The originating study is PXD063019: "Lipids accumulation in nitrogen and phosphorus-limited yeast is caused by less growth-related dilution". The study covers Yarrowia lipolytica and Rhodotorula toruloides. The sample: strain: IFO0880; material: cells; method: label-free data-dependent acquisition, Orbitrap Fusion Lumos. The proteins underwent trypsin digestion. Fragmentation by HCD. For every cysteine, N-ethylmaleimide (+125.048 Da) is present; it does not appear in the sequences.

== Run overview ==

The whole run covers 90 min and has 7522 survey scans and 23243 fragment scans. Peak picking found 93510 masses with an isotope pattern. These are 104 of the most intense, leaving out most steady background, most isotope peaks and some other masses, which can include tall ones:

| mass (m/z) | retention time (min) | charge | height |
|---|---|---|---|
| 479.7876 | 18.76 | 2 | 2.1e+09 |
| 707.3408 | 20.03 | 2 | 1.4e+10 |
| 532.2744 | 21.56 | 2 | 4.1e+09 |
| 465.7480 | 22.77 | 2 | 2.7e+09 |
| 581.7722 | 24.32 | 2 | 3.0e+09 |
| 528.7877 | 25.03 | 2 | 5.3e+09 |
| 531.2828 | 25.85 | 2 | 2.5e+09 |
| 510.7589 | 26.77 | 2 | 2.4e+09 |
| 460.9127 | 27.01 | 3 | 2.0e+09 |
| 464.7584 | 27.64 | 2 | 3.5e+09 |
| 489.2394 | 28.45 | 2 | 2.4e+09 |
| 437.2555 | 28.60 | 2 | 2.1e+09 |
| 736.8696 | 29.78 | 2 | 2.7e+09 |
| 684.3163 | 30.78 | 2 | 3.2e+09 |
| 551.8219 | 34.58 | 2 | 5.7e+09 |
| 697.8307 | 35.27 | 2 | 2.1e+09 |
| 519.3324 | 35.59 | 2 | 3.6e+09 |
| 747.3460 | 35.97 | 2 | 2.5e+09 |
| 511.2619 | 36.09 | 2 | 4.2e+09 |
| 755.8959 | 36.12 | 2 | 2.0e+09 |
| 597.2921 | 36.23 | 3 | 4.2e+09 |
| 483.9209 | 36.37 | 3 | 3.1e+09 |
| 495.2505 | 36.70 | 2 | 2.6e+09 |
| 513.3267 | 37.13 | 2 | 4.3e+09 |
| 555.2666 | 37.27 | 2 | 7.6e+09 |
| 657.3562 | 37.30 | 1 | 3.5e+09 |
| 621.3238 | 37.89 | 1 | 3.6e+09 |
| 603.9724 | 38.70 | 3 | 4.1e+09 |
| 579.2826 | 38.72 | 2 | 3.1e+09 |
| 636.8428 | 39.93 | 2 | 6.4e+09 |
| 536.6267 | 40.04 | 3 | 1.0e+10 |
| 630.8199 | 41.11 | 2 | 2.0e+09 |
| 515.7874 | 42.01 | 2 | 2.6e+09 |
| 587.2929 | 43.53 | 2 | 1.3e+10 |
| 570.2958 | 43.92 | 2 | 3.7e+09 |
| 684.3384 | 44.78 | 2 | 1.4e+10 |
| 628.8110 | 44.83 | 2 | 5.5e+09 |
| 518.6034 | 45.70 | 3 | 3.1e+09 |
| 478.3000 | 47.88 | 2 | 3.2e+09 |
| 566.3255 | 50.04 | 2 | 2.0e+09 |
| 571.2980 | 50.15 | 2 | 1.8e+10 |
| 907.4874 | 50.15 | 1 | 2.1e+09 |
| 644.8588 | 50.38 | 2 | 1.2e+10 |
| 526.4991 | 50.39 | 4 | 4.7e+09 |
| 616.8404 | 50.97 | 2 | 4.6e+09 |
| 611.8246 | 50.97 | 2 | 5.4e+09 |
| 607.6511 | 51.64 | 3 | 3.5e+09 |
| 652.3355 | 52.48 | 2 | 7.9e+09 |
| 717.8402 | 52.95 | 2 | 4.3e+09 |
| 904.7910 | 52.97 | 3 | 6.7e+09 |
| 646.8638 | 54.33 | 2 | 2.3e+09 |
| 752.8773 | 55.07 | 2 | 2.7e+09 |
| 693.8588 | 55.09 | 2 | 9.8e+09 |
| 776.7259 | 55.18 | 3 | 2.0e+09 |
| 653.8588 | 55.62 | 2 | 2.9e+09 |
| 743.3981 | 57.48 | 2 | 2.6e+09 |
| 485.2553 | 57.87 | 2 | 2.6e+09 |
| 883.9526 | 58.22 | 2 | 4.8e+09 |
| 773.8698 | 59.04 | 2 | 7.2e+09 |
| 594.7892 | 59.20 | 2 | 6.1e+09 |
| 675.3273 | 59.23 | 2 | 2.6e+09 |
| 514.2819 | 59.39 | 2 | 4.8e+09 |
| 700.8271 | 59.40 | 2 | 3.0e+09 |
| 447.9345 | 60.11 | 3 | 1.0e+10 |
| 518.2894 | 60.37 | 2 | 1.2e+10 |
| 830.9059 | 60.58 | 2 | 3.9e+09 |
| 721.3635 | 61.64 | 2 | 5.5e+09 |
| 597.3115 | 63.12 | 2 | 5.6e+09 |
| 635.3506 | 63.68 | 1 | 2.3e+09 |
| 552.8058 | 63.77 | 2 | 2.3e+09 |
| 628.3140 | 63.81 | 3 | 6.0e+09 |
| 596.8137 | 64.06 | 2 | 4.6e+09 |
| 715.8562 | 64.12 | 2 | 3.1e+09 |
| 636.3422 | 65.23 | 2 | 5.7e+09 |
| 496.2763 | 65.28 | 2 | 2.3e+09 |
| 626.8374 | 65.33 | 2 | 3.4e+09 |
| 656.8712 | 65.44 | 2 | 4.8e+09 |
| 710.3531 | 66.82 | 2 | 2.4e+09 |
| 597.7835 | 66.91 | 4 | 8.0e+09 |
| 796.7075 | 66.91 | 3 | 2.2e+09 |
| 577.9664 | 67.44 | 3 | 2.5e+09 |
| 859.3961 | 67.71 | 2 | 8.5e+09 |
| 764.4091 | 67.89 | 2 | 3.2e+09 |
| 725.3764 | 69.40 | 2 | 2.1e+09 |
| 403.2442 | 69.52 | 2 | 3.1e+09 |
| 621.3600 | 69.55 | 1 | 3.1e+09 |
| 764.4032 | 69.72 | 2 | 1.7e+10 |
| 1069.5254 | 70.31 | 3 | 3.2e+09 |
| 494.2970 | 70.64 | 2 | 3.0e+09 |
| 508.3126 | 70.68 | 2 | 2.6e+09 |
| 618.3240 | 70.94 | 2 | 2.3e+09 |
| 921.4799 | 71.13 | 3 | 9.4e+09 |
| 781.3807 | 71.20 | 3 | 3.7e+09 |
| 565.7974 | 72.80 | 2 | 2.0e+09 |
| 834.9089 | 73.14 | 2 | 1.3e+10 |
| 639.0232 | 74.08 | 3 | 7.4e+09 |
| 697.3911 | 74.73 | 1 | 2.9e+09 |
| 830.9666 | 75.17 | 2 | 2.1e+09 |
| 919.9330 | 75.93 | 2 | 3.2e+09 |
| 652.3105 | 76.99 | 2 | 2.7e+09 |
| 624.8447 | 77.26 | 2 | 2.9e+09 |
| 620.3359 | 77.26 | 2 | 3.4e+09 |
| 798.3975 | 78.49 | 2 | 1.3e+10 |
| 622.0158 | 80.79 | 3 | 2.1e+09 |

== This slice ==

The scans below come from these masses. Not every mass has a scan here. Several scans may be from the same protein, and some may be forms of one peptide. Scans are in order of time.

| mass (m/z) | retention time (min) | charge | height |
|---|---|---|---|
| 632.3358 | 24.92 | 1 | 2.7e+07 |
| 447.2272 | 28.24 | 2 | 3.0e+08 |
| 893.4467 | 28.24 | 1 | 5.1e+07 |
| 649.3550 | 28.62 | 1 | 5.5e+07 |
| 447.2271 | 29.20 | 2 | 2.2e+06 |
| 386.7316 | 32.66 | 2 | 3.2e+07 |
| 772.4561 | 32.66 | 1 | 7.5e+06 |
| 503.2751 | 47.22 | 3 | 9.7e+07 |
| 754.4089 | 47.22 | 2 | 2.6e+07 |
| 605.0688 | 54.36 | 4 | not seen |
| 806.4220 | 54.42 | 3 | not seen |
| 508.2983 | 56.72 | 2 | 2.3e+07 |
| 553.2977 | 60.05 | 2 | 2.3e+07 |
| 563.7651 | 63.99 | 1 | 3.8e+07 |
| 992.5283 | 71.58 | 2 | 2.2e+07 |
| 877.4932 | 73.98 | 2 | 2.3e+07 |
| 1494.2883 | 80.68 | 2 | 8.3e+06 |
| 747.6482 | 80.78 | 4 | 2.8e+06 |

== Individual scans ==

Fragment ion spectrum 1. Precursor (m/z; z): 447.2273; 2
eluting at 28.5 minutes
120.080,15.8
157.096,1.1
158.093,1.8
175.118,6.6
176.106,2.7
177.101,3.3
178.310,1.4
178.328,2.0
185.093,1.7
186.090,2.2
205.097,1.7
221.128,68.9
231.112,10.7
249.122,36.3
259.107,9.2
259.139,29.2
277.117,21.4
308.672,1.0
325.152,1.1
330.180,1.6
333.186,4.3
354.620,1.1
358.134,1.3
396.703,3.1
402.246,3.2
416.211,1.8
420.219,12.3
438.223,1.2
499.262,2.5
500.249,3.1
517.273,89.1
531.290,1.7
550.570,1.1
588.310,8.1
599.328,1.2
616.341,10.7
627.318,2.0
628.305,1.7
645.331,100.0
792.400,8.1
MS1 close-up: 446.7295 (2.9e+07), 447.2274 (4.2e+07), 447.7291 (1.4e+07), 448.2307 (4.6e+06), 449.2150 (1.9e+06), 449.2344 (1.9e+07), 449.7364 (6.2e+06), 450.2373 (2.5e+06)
Hits:
- TFGGENIR (prob. 99%)
Explained peaks: y1 +R (175.118); y3 +NI (402.246); y4 +E (531.290); y5 +G (588.310); y6 +G (645.331); y7 +F (792.400); y7 2+ (396.703); b2 +TF (249.122); y1-NH3 (158.093); y6-H2O (627.318); y6-NH3 (628.305); b2-H2O (231.112); a2 (221.128); p-H2O 2+ (438.223); int(FG-CO) (177.101); int(FG) (205.097); int(GGEN) (358.134); immonium F (120.080)

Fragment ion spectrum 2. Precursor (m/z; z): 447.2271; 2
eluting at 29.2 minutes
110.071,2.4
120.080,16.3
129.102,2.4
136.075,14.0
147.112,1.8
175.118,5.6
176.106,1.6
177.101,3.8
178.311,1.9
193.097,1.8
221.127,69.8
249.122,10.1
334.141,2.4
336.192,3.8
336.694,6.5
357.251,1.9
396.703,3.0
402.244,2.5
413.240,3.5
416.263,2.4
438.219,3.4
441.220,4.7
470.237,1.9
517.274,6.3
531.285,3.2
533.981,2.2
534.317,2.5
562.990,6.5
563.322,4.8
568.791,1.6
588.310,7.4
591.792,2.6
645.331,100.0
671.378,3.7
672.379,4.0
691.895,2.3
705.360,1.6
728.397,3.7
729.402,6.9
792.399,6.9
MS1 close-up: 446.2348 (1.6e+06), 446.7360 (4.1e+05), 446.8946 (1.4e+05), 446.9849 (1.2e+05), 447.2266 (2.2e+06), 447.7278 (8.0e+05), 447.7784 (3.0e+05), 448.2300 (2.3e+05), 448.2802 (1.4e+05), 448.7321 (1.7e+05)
The same precursor as scan 1. Shared peaks include that scan's b2, y1, y3, y4, y5, y6, y7 and y7 2+.
Hits:
- TFGGENIR (prob. 99%)
Explained peaks: y1 +R (175.118); y3 +NI (402.244); y4 +E (531.285); y5 +G (588.310); y6 +G (645.331); y7 +F (792.399); y7 2+ (396.703); b2 +TF (249.122); a2 (221.127); p-H2O 2+ (438.219); immonium F (120.080)

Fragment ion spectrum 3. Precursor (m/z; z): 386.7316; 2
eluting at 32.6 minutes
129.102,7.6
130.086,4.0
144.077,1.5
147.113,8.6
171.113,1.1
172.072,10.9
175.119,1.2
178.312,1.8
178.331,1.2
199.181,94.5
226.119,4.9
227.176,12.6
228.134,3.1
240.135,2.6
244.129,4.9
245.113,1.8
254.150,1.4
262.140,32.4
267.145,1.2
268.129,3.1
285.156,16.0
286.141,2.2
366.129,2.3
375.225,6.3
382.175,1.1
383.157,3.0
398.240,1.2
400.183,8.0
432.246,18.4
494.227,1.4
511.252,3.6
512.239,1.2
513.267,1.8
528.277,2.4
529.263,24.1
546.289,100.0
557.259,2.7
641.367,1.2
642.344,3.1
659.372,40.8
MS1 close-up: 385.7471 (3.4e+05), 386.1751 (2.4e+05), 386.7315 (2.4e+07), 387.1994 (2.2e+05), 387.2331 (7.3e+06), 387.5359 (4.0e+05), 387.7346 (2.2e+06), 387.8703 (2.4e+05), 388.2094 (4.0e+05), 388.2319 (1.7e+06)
Hits:
- LINGLDK (prob. 99%)
Explained peaks: y1 +K (147.113); y2 +D (262.140); y3 +L (375.225); y4 +G (432.246); y5 +N (546.289); y6 +I (659.372); b2 +LI (227.176); b4 +NG (398.240); y1-H2O (129.102); y1-NH3 (130.086); y2-H2O (244.129); y2-NH3 (245.113); y5-H2O (528.277); y5-NH3 (529.263); y6-H2O (641.367); y6-NH3 (642.344); a2 (199.181); int(NG-CO) (144.077); int(GL) (171.113); int(NG) (172.072); int(IN) (228.134); int(ING) (285.156); int(GLD) (286.141); int(NGLD) (400.183)

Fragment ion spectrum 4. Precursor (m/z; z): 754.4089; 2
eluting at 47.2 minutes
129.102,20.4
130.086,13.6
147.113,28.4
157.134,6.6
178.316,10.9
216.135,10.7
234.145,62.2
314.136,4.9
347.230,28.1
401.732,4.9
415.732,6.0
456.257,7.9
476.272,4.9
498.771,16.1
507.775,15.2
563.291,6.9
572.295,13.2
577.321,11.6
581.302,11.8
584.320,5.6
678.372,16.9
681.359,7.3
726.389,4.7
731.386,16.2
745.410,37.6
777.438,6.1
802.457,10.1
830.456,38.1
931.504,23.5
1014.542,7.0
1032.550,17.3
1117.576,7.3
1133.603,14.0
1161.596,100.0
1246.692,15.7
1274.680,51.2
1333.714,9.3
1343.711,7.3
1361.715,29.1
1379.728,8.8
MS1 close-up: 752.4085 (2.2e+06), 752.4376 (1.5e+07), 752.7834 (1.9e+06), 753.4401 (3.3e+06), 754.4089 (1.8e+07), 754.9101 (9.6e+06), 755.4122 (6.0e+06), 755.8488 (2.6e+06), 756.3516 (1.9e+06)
Hits:
- ALRDQFVTTELSK (prob. 99%)
Explained peaks: y1 +K (147.113); y2 +S (234.145); y3 +L (347.230); y4 +E (476.272); y5 +T (577.321); y6 +T (678.372); y7 +V (777.438); b4 (456.257); b5 +Q (584.320); b6 +F (731.386); b7 +V (830.456); b7 2+ (415.732); b8 +T (931.504); b9 +T (1032.550); b10 +E (1161.596); b10 2+ (581.302); b11 +L (1274.680); b12 +S (1361.715); b12 2+ (681.359); y1-H2O (129.102); y1-NH3 (130.086); y2-H2O (216.135); b9-H2O (1014.542); b9-H2O 2+ (507.775); b10-H2O 2+ (572.295); b12-H2O (1343.711); a2 (157.134); a7 (802.457); a10 (1133.603); a11 (1246.692); a12 (1333.714); p-H2O 2+ (745.410)

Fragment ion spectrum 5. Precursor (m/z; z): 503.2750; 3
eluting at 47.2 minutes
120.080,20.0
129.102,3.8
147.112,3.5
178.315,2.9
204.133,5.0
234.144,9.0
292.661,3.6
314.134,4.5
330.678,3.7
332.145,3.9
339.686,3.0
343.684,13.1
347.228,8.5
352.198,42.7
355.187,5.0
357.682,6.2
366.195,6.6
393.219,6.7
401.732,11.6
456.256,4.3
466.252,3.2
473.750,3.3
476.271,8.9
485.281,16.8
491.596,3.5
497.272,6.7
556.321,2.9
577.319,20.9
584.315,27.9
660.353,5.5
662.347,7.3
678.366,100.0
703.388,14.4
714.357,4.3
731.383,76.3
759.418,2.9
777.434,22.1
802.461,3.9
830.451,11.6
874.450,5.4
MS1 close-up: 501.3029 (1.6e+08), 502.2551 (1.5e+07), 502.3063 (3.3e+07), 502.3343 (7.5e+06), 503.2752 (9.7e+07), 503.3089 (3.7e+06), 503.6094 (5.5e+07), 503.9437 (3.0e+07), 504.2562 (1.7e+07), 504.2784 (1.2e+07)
The same neutral mass as scan 4, in a different charge state and at about the same time. Recurring here: that scan's b7, y1, y2, y3, y4, y5, y6 and y7.
Hits:
- ALRDQFVTTELSK (prob. 99%)
Explained peaks: y1 +K (147.112); y2 +S (234.144); y3 +L (347.228); y4 +E (476.271); y5 +T (577.319); y6 +T (678.366); y6 2+ (339.686); y7 +V (777.434); y11 2+ (662.347); b4 (456.256); b5 +Q (584.315); b5 2+ (292.661); b6 +F (731.383); b6 2+ (366.195); b7 +V (830.451); b8 2+ +T (466.252); y1-H2O (129.102); y6-H2O (660.353); y6-H2O 2+ (330.678); y7-H2O (759.418); b6-NH3 (714.357); b6-NH3 2+ (357.682); a5 (556.321); a6 (703.388); a7 (802.461); p-H2O 3+ (497.272); int(TTE-H2O) (314.134); int(TTE) (332.145); immonium F (120.080)

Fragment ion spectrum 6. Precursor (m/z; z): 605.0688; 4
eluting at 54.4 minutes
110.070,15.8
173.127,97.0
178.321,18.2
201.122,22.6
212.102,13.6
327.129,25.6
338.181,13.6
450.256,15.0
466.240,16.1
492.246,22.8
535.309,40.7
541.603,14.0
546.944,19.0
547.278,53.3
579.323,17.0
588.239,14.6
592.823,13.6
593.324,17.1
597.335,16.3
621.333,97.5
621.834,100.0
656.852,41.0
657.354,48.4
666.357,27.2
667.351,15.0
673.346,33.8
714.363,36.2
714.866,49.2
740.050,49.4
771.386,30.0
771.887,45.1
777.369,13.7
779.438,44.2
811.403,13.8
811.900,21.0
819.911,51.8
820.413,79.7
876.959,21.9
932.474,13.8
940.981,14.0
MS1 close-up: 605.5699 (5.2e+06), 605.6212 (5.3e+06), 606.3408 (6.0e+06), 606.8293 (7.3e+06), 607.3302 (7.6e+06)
Hits:
- SLSLHQLPNDAGDAVLEQPTRR (prob. 90%)
Explained peaks: y7 2+ (450.256); y9 2+ +AV (535.309); y10 2+ +D (592.823); y11 2+ +G (621.333); y12 2+ +A (656.852); y13 2+ +D (714.363); y14 2+ +N (771.386); y15 2+ +P (819.911); y15 3+ (546.944); b2 +SL (201.122); b6 (666.357); b7 +L (779.438); y15-NH3 2+ (811.403); a2 (173.127); int(PN) (212.102); int(PND) (327.129); int(SLH) (338.181); int(SLHQ) (466.240); immonium H (110.070); y10 2+ iso1 (593.324); y11 2+ iso1 (621.834); y12 2+ iso1 (657.354); y13 2+ iso1 (714.866); y14 2+ iso1 (771.887); y15-NH3 2+ iso1 (811.900); y15 2+ iso1 (820.413)

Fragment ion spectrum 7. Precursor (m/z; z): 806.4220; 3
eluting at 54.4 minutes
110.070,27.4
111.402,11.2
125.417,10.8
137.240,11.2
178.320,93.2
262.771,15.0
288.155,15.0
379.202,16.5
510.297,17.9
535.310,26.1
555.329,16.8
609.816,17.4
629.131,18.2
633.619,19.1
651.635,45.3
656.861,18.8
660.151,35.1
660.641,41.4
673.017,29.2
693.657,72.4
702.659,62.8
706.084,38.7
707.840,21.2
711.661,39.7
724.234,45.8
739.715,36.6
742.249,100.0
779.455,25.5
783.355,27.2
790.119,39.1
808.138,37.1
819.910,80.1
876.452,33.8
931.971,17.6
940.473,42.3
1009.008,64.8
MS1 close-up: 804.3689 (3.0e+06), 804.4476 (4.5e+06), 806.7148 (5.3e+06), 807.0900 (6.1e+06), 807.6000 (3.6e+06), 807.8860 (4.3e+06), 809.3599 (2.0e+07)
Same neutral mass as scan 6, at another charge and at about the same time. Recurring here: scan 6's b7, y9 2+, y12 2+ and y15 2+.
Hits:
- SLSLHQLPNDAGDAVLEQPTRR (prob. 90%)
Explained peaks: y9 2+ (535.310); y12 2+ +AGD (656.861); y15 2+ +PND (819.910); y16 2+ +L (876.452); y17 2+ +Q (940.473); y18 2+ +H (1009.008); y20 3+ +SL (739.715); b3 +SLS (288.155); b7 (779.455); y17-NH3 2+ (931.971); immonium H (110.070)

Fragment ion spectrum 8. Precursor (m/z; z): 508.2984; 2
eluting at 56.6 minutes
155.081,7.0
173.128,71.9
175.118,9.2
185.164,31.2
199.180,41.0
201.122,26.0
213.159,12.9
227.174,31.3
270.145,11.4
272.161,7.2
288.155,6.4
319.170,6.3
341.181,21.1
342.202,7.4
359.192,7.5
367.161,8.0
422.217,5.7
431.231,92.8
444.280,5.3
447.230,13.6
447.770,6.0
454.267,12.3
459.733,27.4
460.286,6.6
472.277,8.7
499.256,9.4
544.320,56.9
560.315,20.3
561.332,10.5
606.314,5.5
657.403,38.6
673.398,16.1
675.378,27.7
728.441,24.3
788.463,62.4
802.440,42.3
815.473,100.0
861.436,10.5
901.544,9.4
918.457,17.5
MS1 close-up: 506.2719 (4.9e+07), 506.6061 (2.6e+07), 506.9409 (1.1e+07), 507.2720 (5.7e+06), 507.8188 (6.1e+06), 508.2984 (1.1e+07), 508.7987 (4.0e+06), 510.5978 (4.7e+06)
Hits:
- SLSALLGQAR (prob. 99%)
Explained peaks: y1 +R (175.118); y4 +GQA (431.231); y5 +L (544.320); y6 +L (657.403); y7 +A (728.441); y8 +S (815.473); b2 +SL (201.122); b3 +S (288.155); b4 +A (359.192); b5 +L (472.277); b3-H2O (270.145); b4-H2O (341.181); b5-H2O (454.267); a2 (173.128); a5 (444.280); int(LL-CO) (199.180); int(LL) (227.174); int(LSA) (272.161)

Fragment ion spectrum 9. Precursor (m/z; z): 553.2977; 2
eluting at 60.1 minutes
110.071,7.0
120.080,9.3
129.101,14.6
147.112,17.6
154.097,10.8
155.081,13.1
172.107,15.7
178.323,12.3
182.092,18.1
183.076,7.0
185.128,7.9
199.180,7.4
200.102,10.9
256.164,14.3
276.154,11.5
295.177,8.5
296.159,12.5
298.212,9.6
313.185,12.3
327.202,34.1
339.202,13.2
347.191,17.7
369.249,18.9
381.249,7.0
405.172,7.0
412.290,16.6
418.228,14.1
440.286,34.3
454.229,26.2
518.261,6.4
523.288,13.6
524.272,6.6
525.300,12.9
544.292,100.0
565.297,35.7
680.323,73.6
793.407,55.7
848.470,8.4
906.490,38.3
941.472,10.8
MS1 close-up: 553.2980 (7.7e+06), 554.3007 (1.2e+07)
Hits:
- QALLDFAAEK (prob. 99%)
Explained peaks: y1 +K (147.112); y2 +E (276.154); y3 +A (347.191); y4 +A (418.228); y5 +F (565.297); y6 +D (680.323); y7 +L (793.407); y8 +L (906.490); b2 +QA (200.102); b3 +L (313.185); y1-H2O (129.101); b2-H2O (182.092); b2-NH3 (183.076); b3-H2O (295.177); b3-NH3 (296.159); b5-H2O (523.288); b5-NH3 (524.272); b9-H2O (941.472); a2 (172.107); p-H2O 2+ (544.292); int(AL) (185.128); int(ALL) (298.212); immonium F (120.080)

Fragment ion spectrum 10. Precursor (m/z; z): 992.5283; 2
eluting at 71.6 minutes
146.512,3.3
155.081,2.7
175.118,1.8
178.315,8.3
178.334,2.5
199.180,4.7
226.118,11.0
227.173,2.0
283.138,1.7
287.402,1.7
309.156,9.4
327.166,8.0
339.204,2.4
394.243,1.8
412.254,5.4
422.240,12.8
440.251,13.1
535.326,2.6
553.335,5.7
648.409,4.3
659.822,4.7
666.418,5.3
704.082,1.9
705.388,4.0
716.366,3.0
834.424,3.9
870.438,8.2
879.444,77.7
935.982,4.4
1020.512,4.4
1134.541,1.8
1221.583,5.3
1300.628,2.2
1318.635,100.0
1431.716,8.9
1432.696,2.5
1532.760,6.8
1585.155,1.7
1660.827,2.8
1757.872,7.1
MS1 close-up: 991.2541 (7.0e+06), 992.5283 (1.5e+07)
Hits:
- ILPGATLPSNWESQTLTR (prob. 99%)
Explained peaks: y1 +R (175.118); y6 (705.388); y7 +E (834.424); y8 +W (1020.512); y9 +N (1134.541); y10 +S (1221.583); y11 +P (1318.635); y11 2+ (659.822); y12 +L (1431.716); y12 2+ (716.366); y13 +T (1532.760); y15 +GA (1660.827); y16 +P (1757.872); y16 2+ (879.444); y17 2+ +L (935.982); b2 +IL (227.173); b6 (553.335); b7 +L (666.418); y11-H2O (1300.628); y16-H2O 2+ (870.438); b6-H2O (535.326); b7-H2O (648.409); a2 (199.180); int(PG) (155.081); int(PGA) (226.118); int(PGAT) (327.166); int(LPGA) (339.204); int(PGATL) (440.251)

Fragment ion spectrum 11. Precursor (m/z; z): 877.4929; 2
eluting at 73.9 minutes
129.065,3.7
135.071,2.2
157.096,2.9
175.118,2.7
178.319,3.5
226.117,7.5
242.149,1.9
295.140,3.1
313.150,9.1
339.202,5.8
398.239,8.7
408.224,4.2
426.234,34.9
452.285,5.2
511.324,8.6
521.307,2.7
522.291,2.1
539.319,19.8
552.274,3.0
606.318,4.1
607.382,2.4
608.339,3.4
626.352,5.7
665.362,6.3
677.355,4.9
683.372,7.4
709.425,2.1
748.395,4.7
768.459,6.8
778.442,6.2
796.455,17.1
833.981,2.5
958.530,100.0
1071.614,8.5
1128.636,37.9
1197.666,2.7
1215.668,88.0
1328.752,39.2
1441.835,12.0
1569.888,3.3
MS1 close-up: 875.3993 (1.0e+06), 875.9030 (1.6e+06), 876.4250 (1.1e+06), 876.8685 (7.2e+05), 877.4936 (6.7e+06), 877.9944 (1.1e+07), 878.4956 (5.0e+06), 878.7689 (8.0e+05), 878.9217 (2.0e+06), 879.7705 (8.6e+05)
Hits:
- SPQLISGLPLAASSASVR (prob. 99%)
Explained peaks: y1 +R (175.118); y6 (606.318); y7 +A (677.355); y8 +A (748.395); y10 +PL (958.530); y11 +L (1071.614); y12 +G (1128.636); y13 +S (1215.668); y13 2+ (608.339); y14 +I (1328.752); y15 +L (1441.835); y16 +Q (1569.888); y17 2+ +P (833.981); b3 +SPQ (313.150); b4 +L (426.234); b5 +I (539.319); b6 +S (626.352); b7 +G (683.372); b8 +L (796.455); y13-H2O (1197.666); b3-H2O (295.140); b4-H2O (408.224); b5-H2O (521.307); b5-NH3 (522.291); b7-H2O (665.362); b8-H2O (778.442); a2 (157.096); a4 (398.239); a5 (511.324); a8 (768.459); int(PQ) (226.117); int(QL) (242.149); int(PQL) (339.202); int(PQLI) (452.285)

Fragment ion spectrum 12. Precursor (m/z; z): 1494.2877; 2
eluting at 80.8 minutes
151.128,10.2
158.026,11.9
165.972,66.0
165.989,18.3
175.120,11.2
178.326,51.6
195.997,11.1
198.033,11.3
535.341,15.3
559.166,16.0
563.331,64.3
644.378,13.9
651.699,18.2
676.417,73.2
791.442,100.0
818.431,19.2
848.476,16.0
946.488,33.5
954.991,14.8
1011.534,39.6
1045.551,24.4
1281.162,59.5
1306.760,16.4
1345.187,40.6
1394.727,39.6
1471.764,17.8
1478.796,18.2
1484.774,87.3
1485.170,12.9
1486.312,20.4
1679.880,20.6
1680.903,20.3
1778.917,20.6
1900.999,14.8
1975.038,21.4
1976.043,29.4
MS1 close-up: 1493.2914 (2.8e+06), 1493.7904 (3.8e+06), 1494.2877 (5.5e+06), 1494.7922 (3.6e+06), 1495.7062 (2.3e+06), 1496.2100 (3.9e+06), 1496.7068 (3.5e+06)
Hits:
- VVVGAHIDGYPVVSGETFIVGASSPITGTR as its M+2 isotope (prob. 90%)
Explained peaks: y1 +R (175.120); y6 (644.378); y8 +SS (818.431); y10 +GA (946.488); y11 +V (1045.551); y17 (1679.880); y18 +V (1778.917); y20 +PV (1975.038); b6 (563.331); b7 +I (676.417); b8 +D (791.442); b9 +G (848.476); b10 +Y (1011.534); p-NH3 2+ (1484.774); y20 iso1 (1976.043)

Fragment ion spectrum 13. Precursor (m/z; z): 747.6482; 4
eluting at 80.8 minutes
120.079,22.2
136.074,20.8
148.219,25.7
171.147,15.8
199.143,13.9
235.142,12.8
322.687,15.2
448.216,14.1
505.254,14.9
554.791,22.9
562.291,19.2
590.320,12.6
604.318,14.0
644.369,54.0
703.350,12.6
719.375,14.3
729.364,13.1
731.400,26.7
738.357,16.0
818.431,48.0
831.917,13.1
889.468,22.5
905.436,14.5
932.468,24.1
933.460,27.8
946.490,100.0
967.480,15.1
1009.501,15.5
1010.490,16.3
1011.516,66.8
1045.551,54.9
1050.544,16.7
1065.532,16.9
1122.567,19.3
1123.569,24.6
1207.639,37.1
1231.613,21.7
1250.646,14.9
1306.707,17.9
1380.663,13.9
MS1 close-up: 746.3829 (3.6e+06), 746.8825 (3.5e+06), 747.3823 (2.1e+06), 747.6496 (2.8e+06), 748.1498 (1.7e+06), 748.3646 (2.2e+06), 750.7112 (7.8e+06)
Hits:
- VVVGAHIDGYPVVSGETFIVGASSPITGTR as its M+2 isotope (prob. 90%)
Explained peaks: y6 (644.369); y6 2+ (322.687); y7 +S (731.400); y8 +S (818.431); y9 +A (889.468); y10 +G (946.490); y11 +V (1045.551); b2 +VV (199.143); b10 (1011.516); b11 2+ +P (554.791); b12 +V (1207.639); b12 2+ (604.318); b13 +V (1306.707); b17-H2O 2+ (831.917); a2 (171.147); immonium F (120.079); immonium Y (136.074)

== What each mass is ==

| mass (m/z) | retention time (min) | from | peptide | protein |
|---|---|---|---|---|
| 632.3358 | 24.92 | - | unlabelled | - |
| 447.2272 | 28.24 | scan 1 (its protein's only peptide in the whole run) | TFGGENIR | BY PROTMAP: gi|472580939|gb|EMS18700.1| regulatory protein suaprga1 [Rhodosporidium toruloides NP11] gi|647402664|emb|CDR48877.1| RHTO0S21e00782g1_1 [Rhodosporidium toruloides] (A0A0K3CNX7) (rests on one peptide) |
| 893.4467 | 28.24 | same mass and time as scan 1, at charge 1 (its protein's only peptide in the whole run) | TFGGENIR | BY PROTMAP: gi|472580939|gb|EMS18700.1| regulatory protein suaprga1 [Rhodosporidium toruloides NP11] gi|647402664|emb|CDR48877.1| RHTO0S21e00782g1_1 [Rhodosporidium toruloides] (A0A0K3CNX7) (rests on one peptide) |
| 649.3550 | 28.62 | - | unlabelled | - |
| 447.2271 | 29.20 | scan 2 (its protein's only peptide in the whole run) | TFGGENIR | BY PROTMAP: gi|472580939|gb|EMS18700.1| regulatory protein suaprga1 [Rhodosporidium toruloides NP11] gi|647402664|emb|CDR48877.1| RHTO0S21e00782g1_1 [Rhodosporidium toruloides] (A0A0K3CNX7) (rests on one peptide) |
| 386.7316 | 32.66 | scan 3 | LINGLDK | Argininosuccinate synthase (A0A061AQK2) |
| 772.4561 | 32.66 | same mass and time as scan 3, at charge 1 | LINGLDK | Argininosuccinate synthase (A0A061AQK2) |
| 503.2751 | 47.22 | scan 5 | ALRDQFVTTELSK | Argininosuccinate synthase (A0A061AQK2) |
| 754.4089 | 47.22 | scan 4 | ALRDQFVTTELSK | Argininosuccinate synthase (A0A061AQK2) |
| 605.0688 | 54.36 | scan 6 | SLSLHQLPNDAGDAVLEQPTRR | BY PROTMAP: gi|342321065|gb|EGU13003.1| Proteophosphoglycan ppg4 [Rhodotorula glutinis ATCC 204091] (A0A0K3CJ11) |
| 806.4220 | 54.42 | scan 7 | SLSLHQLPNDAGDAVLEQPTRR | BY PROTMAP: gi|342321065|gb|EGU13003.1| Proteophosphoglycan ppg4 [Rhodotorula glutinis ATCC 204091] (A0A0K3CJ11) |
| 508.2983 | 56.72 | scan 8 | SLSALLGQAR | BY PROTMAP: gi|342321065|gb|EGU13003.1| Proteophosphoglycan ppg4 [Rhodotorula glutinis ATCC 204091] (A0A0K3CJ11) |
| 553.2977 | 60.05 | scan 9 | QALLDFAAEK | Argininosuccinate synthase (A0A061AQK2) |
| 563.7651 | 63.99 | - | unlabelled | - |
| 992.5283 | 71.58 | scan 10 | ILPGATLPSNWESQTLTR | BY PROTMAP: gi|342321065|gb|EGU13003.1| Proteophosphoglycan ppg4 [Rhodotorula glutinis ATCC 204091] (A0A0K3CJ11) |
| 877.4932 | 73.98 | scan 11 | SPQLISGLPLAASSASVR | BY PROTMAP: gi|342321065|gb|EGU13003.1| Proteophosphoglycan ppg4 [Rhodotorula glutinis ATCC 204091] (A0A0K3CJ11) |
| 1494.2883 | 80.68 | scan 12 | VVVGAHIDGYPVVSGETFIVGASSPITGTR as its M+2 isotope | RHTO0S03e05490g1_1 (A0A061AS41) |
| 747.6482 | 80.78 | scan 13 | VVVGAHIDGYPVVSGETFIVGASSPITGTR as its M+2 isotope | RHTO0S03e05490g1_1 (A0A061AS41) |

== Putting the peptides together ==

- Scans 3, 4, 5 and 9: 3 peptides of Argininosuccinate synthase (RHTO0S_04e10814g, A0A061AQK2). These scans cover residues 164-173, 215-221 and 323-335 of its 442 residues.
- Scans 6, 7, 8, 10 and 11: 4 peptides of BY PROTMAP: gi|342321065|gb|EGU13003.1| Proteophosphoglycan ppg4 [Rhodotorula glutinis ATCC 204091] (FGENESH: predicted gene_5.587, A0A0K3CJ11). These scans cover residues 1098-1115, 1197-1206, 2052-2073 and 2305-2322 of its 2510 residues.